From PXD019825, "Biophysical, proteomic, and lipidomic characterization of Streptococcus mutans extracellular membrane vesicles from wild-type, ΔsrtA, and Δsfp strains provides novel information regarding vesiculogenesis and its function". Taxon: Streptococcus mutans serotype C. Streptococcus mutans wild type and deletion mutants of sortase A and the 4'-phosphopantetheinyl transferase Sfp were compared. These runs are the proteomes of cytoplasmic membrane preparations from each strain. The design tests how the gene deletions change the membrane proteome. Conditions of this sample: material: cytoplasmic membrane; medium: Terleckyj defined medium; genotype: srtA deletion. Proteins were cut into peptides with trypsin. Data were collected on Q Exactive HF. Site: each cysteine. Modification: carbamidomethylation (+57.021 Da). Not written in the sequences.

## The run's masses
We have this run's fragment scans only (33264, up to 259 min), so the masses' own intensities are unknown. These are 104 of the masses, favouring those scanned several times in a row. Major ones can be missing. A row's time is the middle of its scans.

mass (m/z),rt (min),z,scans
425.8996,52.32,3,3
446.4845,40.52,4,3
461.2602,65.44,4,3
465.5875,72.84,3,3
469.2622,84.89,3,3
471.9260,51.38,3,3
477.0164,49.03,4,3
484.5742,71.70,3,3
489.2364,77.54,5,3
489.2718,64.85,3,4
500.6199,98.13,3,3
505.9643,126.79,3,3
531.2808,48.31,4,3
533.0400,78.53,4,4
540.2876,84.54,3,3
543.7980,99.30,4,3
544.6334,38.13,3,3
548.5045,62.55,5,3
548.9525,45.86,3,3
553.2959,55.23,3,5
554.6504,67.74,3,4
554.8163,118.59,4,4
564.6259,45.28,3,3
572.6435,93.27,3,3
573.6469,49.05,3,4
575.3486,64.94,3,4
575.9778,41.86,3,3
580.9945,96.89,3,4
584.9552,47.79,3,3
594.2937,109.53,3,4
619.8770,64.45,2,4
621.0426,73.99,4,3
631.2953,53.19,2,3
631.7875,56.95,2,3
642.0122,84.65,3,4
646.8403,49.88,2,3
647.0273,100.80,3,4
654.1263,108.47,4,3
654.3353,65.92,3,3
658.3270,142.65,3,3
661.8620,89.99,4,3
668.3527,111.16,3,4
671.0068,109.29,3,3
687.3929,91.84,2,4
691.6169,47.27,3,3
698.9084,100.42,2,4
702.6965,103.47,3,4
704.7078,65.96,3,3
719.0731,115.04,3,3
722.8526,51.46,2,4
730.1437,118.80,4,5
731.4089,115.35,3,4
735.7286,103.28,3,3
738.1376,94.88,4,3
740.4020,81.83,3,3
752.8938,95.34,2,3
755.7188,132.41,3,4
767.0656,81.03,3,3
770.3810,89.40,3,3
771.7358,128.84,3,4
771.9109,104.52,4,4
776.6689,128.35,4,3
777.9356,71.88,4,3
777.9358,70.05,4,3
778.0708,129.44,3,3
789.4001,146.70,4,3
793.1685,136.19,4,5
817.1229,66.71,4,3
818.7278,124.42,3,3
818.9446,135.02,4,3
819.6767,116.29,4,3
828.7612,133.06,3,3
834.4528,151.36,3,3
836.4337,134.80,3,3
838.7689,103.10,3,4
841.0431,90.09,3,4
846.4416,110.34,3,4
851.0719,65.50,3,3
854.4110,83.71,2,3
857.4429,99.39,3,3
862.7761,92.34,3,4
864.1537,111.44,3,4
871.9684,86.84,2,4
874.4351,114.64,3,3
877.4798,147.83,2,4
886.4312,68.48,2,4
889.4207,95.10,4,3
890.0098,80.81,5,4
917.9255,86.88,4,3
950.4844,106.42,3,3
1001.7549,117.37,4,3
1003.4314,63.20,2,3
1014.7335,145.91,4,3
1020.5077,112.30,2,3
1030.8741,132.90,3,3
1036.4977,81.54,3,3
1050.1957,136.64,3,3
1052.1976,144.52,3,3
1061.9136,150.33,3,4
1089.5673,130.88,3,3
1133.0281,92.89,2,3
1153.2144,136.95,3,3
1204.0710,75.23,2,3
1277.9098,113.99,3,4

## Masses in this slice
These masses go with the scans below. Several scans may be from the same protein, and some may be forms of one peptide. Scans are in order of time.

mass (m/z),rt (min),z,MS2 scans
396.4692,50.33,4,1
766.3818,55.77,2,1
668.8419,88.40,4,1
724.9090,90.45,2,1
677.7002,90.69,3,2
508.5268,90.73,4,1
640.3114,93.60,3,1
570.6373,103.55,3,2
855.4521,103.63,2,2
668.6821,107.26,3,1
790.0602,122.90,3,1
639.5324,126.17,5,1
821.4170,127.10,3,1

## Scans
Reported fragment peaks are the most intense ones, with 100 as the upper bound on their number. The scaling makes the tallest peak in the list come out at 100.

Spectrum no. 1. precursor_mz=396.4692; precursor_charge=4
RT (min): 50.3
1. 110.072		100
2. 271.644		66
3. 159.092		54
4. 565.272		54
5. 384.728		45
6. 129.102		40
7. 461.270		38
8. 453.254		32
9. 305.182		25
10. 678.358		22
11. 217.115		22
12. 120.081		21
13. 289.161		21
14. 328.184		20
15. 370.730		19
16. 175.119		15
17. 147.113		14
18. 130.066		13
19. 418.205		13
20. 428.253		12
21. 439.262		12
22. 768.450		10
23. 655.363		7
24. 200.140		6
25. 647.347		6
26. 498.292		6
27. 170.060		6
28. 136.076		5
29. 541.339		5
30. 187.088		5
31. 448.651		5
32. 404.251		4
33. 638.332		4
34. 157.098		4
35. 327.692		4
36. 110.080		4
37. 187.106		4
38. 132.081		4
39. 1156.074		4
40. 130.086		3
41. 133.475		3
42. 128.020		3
Peak labels:
  175.12 y1 +R
  289.16 y2 +N
  418.21 y3 +E
  565.27 y4 +F
  678.36 y5 +L
  271.64 b5++
  655.36 b6 +I
  328.18 b6++
  768.45 b7 +L
  384.73 b7++
  453.25 b8++ +H
  638.33 b6-NH3
  110.07 immonium H
  120.08 immonium F
Top candidate: RRGGDILHLFENR
Confidence in the match: secure, 99%
Protein: DUF2207 domain-containing protein (IGS65_006605, A0AAX1K1E8)
Likely interfering peptide: AKIDIWGVGTK (3+, m/z 396.56): y1 147.11, b2 200.14, y3 305.18, y4 404.25, b4 428.25, y5 461.27, b5 541.34, y6 647.35

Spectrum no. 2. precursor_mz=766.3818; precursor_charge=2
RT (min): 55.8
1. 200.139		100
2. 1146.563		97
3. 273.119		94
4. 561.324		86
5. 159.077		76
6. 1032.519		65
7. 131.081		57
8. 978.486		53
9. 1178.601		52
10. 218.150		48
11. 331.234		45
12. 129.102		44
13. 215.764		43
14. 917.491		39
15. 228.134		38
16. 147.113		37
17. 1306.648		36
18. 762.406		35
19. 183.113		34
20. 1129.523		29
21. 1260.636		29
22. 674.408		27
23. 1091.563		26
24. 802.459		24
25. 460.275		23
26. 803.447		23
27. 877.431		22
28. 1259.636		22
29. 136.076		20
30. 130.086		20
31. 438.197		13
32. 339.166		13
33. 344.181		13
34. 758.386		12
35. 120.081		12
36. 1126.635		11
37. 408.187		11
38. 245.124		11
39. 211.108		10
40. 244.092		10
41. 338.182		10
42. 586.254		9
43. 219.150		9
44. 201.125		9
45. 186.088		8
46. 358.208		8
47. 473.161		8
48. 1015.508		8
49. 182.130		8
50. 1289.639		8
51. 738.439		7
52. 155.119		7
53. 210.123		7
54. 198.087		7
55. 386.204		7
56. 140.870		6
Peak labels:
  147.11 y1 +K
  218.15 y2 +A
  331.23 y3 +L
  460.28 y4 +E
  561.32 y5 +T
  674.41 y6 +I
  802.46 y7 +Q
  917.49 y8 +D
  1032.52 y9 +D
  1146.56 y10 +N
  1259.64 y11 +L
  159.08 b2 +SA
  273.12 b3 +N
  386.20 b4 +L
  129.10 y1-H2O
  130.09 y1-NH3
  200.14 y2-H2O
  201.13 y2-NH3
  1129.52 y10-NH3
  131.08 a2
  245.12 a3
  358.21 a4
  186.09 internal AN
  228.13 internal NL
  244.09 internal DQ
  344.18 internal ITE
  473.16 internal NDDQ
  1260.64 y11 iso1
Top candidate: SANLNDDQITELAK
Confidence in the match: secure, 99%
Protein: ATP-binding protein (SMU_683, Q8DV33)

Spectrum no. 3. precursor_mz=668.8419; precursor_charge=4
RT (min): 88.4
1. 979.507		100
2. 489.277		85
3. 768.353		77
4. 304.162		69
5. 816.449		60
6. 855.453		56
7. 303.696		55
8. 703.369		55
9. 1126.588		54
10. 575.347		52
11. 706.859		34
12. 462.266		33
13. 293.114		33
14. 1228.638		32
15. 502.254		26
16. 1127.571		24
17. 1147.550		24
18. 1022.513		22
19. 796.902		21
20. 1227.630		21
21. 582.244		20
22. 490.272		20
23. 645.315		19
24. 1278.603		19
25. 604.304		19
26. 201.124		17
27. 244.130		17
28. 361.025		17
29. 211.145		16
Peak labels:
  304.16 y2 +ER
  489.28 y4 +KG
  604.30 y5 +D
  703.37 y6 +V
  816.45 y7 +L
  979.51 y8 +Y
  490.27 y8++
  1126.59 y9 +F
  1227.63 y10 +T
  706.86 y12++ +GQ
  645.32 b6
  855.45 b8 +PI
  1147.55 b10 +YE
  211.15 internal PI
  244.13 internal DK
  293.11 internal YE
Top candidate: AKETQSPIYELGQTFYLVDKGER
Confidence in the match: secure, 99%
Protein: tetrahydrofolate synthase (IGS65_003380, A0AAX1K4V4)

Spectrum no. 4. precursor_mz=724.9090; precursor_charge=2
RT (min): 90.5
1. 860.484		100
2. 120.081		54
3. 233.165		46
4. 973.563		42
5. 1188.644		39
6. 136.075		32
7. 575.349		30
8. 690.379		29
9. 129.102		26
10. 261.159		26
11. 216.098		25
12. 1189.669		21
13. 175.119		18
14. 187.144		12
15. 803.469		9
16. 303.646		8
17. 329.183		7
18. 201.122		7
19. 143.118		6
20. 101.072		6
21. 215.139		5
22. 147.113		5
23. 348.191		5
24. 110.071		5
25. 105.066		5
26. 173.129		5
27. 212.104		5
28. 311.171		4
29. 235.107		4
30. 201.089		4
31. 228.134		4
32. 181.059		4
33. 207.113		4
Peak labels:
  175.12 y1 +R
  575.35 y5
  690.38 y6 +D
  803.47 y7 +I
  860.48 y8 +G
  973.56 y9 +L
  1188.64 y11 +SQ
  261.16 b2 +FL
  348.19 b3 +S
  233.17 a2
  173.13 internal LS-CO
  187.14 internal LT-CO
  201.12 internal LS
  215.14 internal LT
  216.10 internal SQ
  311.17 internal LSQ-H2O
  329.18 internal LSQ
  101.07 immonium Q
  120.08 immonium F
Top candidate: FLSQLGIDSLTVR
Confidence in the match: secure, 99%
Protein: ATP-binding protein (SMU_683, Q8DV33)

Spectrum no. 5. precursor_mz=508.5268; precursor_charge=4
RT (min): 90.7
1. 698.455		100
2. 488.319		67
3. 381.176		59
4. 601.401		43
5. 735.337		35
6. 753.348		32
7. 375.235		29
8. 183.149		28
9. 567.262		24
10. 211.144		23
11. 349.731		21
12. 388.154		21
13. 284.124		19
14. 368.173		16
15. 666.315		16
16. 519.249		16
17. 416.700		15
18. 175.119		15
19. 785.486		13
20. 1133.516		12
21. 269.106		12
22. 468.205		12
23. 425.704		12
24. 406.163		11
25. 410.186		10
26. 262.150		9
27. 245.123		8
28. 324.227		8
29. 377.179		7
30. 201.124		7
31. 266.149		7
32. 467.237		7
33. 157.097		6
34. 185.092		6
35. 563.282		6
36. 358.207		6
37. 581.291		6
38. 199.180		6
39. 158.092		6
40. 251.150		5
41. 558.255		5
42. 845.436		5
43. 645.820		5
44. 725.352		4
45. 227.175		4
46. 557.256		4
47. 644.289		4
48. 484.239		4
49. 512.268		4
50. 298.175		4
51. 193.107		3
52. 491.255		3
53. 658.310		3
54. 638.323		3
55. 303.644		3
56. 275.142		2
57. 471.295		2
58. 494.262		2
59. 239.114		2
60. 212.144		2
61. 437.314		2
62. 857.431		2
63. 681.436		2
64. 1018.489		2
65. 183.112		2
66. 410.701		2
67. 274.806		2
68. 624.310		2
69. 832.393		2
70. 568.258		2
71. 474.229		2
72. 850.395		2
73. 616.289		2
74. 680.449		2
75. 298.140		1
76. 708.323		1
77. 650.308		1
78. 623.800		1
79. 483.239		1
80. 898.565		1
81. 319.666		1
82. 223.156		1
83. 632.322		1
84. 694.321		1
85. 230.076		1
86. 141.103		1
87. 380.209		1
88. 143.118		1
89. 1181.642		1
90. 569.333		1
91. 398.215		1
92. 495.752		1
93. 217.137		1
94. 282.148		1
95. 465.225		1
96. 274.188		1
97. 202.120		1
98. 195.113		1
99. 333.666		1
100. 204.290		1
Peak labels:
  175.12 y1 +R
  262.15 y2 +S
  375.24 y3 +L
  488.32 y4 +I
  601.40 y5 +L
  698.46 y6 +P
  349.73 y6++
  785.49 y7 +S
  898.57 y8 +L
  269.11 b2 +HM
  406.16 b3 +H
  519.25 b4 +L
  666.32 b5 +F
  333.67 b5++
  753.35 b6 +S
  377.18 b6++
  850.40 b7 +P
  425.70 b7++
  474.23 b8++ +P
  1018.49 b9 +A
  1133.52 b10 +D
  567.26 b10++
  623.80 b11++ +L
  158.09 y1-NH3
  245.12 y2-NH3
  358.21 y3-NH3
  471.30 y4-NH3
  680.45 y6-H2O
  388.15 b3-H2O
  735.34 b6-H2O
  368.17 b6-H2O++
  832.39 b7-H2O
  416.70 b7-H2O++
  465.23 b8-H2O++
  558.26 b10-H2O++
  658.31 b12-H2O++
  491.26 a4
  638.32 a5
  725.35 a6
  157.10 internal SP-CO
  183.11 internal LS-H2O
  183.15 internal PL-CO
  185.09 internal SP
  195.11 internal PP
  199.18 internal LI-CO
  201.12 internal LS
  211.14 internal PL
  223.16 internal HL-CO
  227.18 internal LI
  251.15 internal HL
  266.15 internal PPA
  284.12 internal PAD
  298.18 internal LSP
  324.23 internal PLI
  381.18 internal PPAD
  398.22 internal HLF
  437.31 internal PLIL
  484.24 internal PADLS
  494.26 internal PPADL
  581.29 internal PPADLS
Top candidate: HMHLFSPPADLSPLILSR
Confidence in the match: secure, 99%
Protein: DUF2207 domain-containing protein (IGS65_006605, A0AAX1K1E8)

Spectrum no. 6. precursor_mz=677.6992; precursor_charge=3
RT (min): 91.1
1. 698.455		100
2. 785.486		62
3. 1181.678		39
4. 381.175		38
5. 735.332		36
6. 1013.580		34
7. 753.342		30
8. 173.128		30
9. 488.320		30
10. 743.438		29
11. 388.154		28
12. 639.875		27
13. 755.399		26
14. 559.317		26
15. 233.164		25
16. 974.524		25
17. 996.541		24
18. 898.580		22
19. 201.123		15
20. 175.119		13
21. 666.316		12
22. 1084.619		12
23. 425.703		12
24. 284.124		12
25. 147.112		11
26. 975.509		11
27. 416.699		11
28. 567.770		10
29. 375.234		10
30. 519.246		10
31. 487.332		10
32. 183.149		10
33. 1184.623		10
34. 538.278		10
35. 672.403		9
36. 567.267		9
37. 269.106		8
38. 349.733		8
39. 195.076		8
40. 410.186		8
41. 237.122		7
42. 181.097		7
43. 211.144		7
Same neutral mass as scan 5, at another charge and at about the same time. The peaks in common include scan 5's b10++, y1, y3, y4, y6, y6++, y7 and y8.
Peak labels:
  175.12 y1 +R
  375.23 y3 +LS
  488.32 y4 +I
  698.46 y6 +PL
  349.73 y6++
  785.49 y7 +S
  898.58 y8 +L
  1013.58 y9 +D
  1084.62 y10 +A
  1181.68 y11 +P
  639.88 y12++ +P
  269.11 b2 +HM
  519.25 b4 +HL
  666.32 b5 +F
  753.34 b6 +S
  425.70 b7++ +P
  567.27 b10++ +PAD
  388.15 b3-H2O
  735.33 b6-H2O
  416.70 b7-H2O++
  173.13 internal LS-CO
  183.15 internal PL-CO
  201.12 internal LS
  211.14 internal PL
  284.12 internal PAD
  381.18 internal PPAD
  567.77 b10++ iso1
Top candidate: HMHLFSPPADLSPLILSR
Confidence in the match: secure, 99%
Protein: DUF2207 domain-containing protein (IGS65_006605, A0AAX1K1E8)

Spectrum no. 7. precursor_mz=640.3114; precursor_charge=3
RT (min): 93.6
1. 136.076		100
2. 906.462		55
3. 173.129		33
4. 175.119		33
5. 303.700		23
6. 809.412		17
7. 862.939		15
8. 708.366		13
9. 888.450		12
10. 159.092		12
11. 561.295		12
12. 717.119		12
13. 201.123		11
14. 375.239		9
Peak labels:
  175.12 y1 +R
  375.24 y3 +VT
  561.30 y5 +AD
  708.37 y6 +F
  809.41 y7 +T
  906.46 y8 +P
  201.12 b2 +SI
  888.45 y8-H2O
  173.13 a2
  136.08 immonium Y
Top candidate: SINSYGDLYPTFADVTR
Confidence in the match: probable, 90%
Protein: ATP-binding protein (SMU_683, Q8DV33)

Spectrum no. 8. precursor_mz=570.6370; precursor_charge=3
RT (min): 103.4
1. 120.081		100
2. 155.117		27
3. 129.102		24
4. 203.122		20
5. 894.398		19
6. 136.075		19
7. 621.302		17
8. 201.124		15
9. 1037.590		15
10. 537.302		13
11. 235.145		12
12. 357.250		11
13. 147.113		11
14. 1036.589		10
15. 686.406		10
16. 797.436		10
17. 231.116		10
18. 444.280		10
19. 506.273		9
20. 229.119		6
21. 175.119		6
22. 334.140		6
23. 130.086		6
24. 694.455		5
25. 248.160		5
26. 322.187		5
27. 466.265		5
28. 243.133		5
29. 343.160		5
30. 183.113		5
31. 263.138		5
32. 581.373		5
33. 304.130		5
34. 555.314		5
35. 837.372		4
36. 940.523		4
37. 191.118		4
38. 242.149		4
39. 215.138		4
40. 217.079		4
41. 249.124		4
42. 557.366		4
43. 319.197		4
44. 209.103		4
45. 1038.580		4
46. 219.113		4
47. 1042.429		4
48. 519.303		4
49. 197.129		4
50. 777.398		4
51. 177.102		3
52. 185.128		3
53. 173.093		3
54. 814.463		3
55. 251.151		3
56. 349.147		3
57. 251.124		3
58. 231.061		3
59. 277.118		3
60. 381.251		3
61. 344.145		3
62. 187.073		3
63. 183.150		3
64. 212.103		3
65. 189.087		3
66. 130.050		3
Peak labels:
  147.11 y1 +K
  357.25 y3 +PL
  444.28 y4 +S
  557.37 y5 +L
  686.41 y6 +E
  814.46 y7 +Q
  263.14 b2 +YV
  129.10 y1-H2O
  130.09 y1-NH3
  797.44 y7-NH3
  1038.58 y9-H2O
  235.15 a2
  136.08 immonium Y
Top candidate: YVYDLEIQELSPLK
Confidence in the match: secure, 99%
Protein: DUF2207 domain-containing protein (IGS65_006605, A0AAX1K1E8)
Likely interfering peptide: QLAIELFGSEDSMIR (3+, m/z 570.29): y1 175.12, b2 242.15, y4 506.27, b5 555.31, y5 621.30, y7 837.37, y8 894.40

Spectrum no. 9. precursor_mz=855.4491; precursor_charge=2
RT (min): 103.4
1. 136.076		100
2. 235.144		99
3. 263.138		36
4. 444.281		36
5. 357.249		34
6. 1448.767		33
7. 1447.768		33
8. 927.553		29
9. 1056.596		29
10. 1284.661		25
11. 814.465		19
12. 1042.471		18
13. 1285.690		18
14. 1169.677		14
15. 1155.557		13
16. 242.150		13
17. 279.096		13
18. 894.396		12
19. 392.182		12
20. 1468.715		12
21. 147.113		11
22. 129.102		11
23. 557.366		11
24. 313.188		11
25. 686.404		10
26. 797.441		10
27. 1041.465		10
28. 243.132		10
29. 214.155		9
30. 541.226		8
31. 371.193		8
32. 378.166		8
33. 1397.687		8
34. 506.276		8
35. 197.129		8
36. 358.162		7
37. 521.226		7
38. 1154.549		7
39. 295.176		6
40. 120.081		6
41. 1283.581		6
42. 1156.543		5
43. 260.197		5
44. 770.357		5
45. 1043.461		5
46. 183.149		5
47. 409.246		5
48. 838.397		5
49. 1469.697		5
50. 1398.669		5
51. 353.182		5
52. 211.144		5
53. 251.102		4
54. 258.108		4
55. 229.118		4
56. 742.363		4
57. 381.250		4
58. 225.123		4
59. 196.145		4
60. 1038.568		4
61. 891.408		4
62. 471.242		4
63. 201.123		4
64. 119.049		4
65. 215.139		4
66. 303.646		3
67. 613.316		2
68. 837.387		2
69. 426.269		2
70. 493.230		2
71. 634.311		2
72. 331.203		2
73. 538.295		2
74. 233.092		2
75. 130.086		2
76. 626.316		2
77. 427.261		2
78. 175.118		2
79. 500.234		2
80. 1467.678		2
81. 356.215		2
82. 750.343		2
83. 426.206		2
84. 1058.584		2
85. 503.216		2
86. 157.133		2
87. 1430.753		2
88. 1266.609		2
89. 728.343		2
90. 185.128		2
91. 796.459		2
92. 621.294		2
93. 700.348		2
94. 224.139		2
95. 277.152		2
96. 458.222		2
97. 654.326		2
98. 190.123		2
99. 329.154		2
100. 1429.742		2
The same neutral mass as scan 8, at another charge and at about the same time. Shared peaks include scan 8's b2, y1, y3, y4, y5, y6 and y7.
Peak labels:
  147.11 y1 +K
  260.20 y2 +L
  357.25 y3 +P
  444.28 y4 +S
  557.37 y5 +L
  686.40 y6 +E
  814.47 y7 +Q
  927.55 y8 +I
  1056.60 y9 +E
  1169.68 y10 +L
  1447.77 y12 +YD
  263.14 b2 +YV
  426.21 b3 +Y
  541.23 b4 +D
  129.10 y1-H2O
  130.09 y1-NH3
  426.27 y4-H2O
  427.26 y4-NH3
  796.46 y7-H2O
  797.44 y7-NH3
  1429.74 y12-H2O
  1430.75 y12-NH3
  235.14 a2
  183.15 internal PL-CO
  201.12 internal LS
  211.14 internal PL
  215.14 internal LE-CO
  225.12 internal LE-H2O
  229.12 internal DL
  243.13 internal LE
  251.10 internal YD-CO
  258.11 internal QE
  279.10 internal YD
  353.18 internal EIQ-H2O
  356.22 internal LEI
  358.16 internal DLE
  371.19 internal EIQ
  378.17 internal VYD
  392.18 internal YDL
  458.22 internal QELS
  471.24 internal DLEI
  500.23 internal EIQE
  521.23 internal YDLE
  136.08 immonium Y
  1448.77 y12 iso1
Top candidate: YVYDLEIQELSPLK
Confidence in the match: probable, 90%
Protein: DUF2207 domain-containing protein (IGS65_006605, A0AAX1K1E8)
Likely interfering peptide: QLAIELFGSEDSMIR (2+, m/z 854.93): y1 175.12, b2 242.15, b3 313.19, y4 506.28, y6 750.34, y8 894.40, y9 1041.47, y10 1154.55

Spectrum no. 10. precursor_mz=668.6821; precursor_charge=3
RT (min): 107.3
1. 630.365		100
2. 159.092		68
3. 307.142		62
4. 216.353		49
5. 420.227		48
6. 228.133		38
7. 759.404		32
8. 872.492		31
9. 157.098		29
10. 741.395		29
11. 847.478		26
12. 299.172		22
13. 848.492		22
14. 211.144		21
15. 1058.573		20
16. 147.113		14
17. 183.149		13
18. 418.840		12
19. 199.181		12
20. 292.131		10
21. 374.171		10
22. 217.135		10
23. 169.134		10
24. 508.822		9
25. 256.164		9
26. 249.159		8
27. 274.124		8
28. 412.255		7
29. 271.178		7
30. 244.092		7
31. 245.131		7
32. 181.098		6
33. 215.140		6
Peak labels:
  147.11 y1 +K
  307.14 y2 +C
  420.23 y3 +L
  630.37 y5 +PI
  759.40 y6 +E
  872.49 y7 +I
  1058.57 y8 +W
  157.10 b2 +GV
  228.13 b3 +A
  299.17 b4 +A
  412.26 b5 +L
  741.40 y6-H2O
  271.18 a4
  183.15 internal PI-CO
  211.14 internal PI
  244.09 internal NE
  256.16 internal AAL
  274.12 internal LC
  292.13 internal YQ
  159.09 immonium W
Top candidate: GVAALYQNEWIEPILCK
Confidence in the match: secure, 99%
Protein: ATP-binding protein (SMU_683, Q8DV33)

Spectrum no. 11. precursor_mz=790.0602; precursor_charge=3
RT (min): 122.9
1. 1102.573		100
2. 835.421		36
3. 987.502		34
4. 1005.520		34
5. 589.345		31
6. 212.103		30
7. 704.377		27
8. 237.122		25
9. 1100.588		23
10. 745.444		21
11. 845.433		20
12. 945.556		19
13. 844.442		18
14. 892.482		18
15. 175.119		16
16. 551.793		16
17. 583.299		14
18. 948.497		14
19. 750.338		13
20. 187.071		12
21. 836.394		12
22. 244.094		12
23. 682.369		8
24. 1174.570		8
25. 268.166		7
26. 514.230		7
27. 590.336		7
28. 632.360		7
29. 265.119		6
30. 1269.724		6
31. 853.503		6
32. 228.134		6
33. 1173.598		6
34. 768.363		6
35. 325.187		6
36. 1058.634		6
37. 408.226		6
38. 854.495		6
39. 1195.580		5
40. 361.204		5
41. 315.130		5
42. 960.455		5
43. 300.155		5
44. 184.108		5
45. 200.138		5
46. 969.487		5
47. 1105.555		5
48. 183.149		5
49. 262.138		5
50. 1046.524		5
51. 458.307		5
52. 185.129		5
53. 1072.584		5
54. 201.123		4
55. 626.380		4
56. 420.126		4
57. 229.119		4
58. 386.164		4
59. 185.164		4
Peak labels:
  175.12 y1 +R
  458.31 y4 +AVI
  589.35 y5 +M
  704.38 y6 +D
  835.42 y7 +M
  948.50 y8 +L
  1005.52 y9 +G
  1102.57 y10 +P
  551.79 y10++
  1173.60 y11 +A
  265.12 b2 +TY
  768.36 b7
  1195.58 b11
  987.50 y9-H2O
  750.34 b7-H2O
  237.12 a2
  185.13 internal IA
  187.07 internal GE
  244.09 internal DQ
  268.17 internal PGL
  300.16 internal IAD
  315.13 internal ADQ
  386.16 internal ADQA
  514.23 internal PGLMD
Top candidate: TYGEGFIIADQAPGLMDMAVIR
Confidence in the match: secure, 99%
Protein: ATP-binding protein (SMU_683, Q8DV33)
Likely interfering peptide: FANIHVTFGIPNLTVLTAVVDK (3+, m/z 790.45): y2 262.14, b5 583.30, y6 632.36, b6 682.37, y7 745.44, y9 945.56, b10 1100.59

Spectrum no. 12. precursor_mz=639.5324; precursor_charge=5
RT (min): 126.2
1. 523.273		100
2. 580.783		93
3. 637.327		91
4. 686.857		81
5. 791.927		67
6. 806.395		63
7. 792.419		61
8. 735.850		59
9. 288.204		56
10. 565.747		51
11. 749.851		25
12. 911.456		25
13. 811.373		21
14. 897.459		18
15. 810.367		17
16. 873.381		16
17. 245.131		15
Peak labels: none
Top candidate: no peptide assigned

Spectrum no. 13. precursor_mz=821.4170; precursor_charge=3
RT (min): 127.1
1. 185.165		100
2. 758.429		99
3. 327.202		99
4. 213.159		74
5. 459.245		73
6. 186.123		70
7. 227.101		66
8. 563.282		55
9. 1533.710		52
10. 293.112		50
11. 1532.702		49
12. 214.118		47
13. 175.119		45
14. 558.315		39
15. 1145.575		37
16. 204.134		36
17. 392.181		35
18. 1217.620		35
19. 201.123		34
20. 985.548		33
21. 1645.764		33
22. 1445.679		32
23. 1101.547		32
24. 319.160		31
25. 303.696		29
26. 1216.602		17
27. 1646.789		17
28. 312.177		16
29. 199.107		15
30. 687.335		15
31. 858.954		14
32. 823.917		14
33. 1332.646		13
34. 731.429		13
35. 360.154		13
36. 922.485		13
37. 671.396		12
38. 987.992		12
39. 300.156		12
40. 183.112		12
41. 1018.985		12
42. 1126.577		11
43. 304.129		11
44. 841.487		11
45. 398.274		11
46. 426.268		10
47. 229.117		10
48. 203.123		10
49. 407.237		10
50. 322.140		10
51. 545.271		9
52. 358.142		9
Peak labels:
  175.12 y1 +R
  312.18 y2 +H
  459.25 y3 +F
  558.32 y4 +V
  671.40 y5 +L
  758.43 y6 +S
  985.55 y8 +NI
  1145.58 y9 +C
  1216.60 y10 +A
  1445.68 y12 +ND
  1532.70 y13 +S
  1018.99 y17++
  213.16 b2 +LV
  327.20 b3 +N
  426.27 b4 +V
  185.17 a2
  398.27 a4
  183.11 internal LS-H2O
  186.12 internal VN-CO
  201.12 internal LS
  214.12 internal VN
  229.12 internal EV
  293.11 internal YE
  392.18 internal VYE
  1533.71 y13 iso1
Top candidate: LVNVYEVLSNDACNISLVFHR
Confidence in the match: probable, 90%
Protein: ATP-binding protein (SMU_683, Q8DV33)

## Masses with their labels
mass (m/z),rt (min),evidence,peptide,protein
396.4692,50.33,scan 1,RRGGDILHLFENR,DUF2207 domain-containing protein (A0AAX1K1E8)
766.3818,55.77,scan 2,SANLNDDQITELAK,ATP-binding protein (Q8DV33)
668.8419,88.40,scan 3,AKETQSPIYELGQTFYLVDKGER,tetrahydrofolate synthase (A0AAX1K4V4)
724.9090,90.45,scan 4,FLSQLGIDSLTVR,ATP-binding protein (Q8DV33)
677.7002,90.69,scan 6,HMHLFSPPADLSPLILSR,DUF2207 domain-containing protein (A0AAX1K1E8)
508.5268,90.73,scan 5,HMHLFSPPADLSPLILSR,DUF2207 domain-containing protein (A0AAX1K1E8)
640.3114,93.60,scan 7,SINSYGDLYPTFADVTR,ATP-binding protein (Q8DV33)
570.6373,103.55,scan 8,YVYDLEIQELSPLK,DUF2207 domain-containing protein (A0AAX1K1E8)
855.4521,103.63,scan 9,YVYDLEIQELSPLK,DUF2207 domain-containing protein (A0AAX1K1E8)
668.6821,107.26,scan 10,GVAALYQNEWIEPILCK,ATP-binding protein (Q8DV33)
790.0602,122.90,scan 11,TYGEGFIIADQAPGLMDMAVIR,ATP-binding protein (Q8DV33)
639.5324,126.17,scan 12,unassigned,-
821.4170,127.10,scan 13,LVNVYEVLSNDACNISLVFHR,ATP-binding protein (Q8DV33)

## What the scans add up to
- Scans 1, 5, 6, 8 and 9: 3 peptides of DUF2207 domain-containing protein (IGS65_006605, A0AAX1K1E8). These scans cover residues 286-317 and 406-418 of its 633 residues.
- Scans 2, 4, 7, 10, 11 and 13: 6 peptides of ATP-binding protein (SMU_683, Q8DV33). These scans cover residues 117-137, 750-766, 903-924, 946-959, 963-979 and 1030-1042 of its 1137 residues.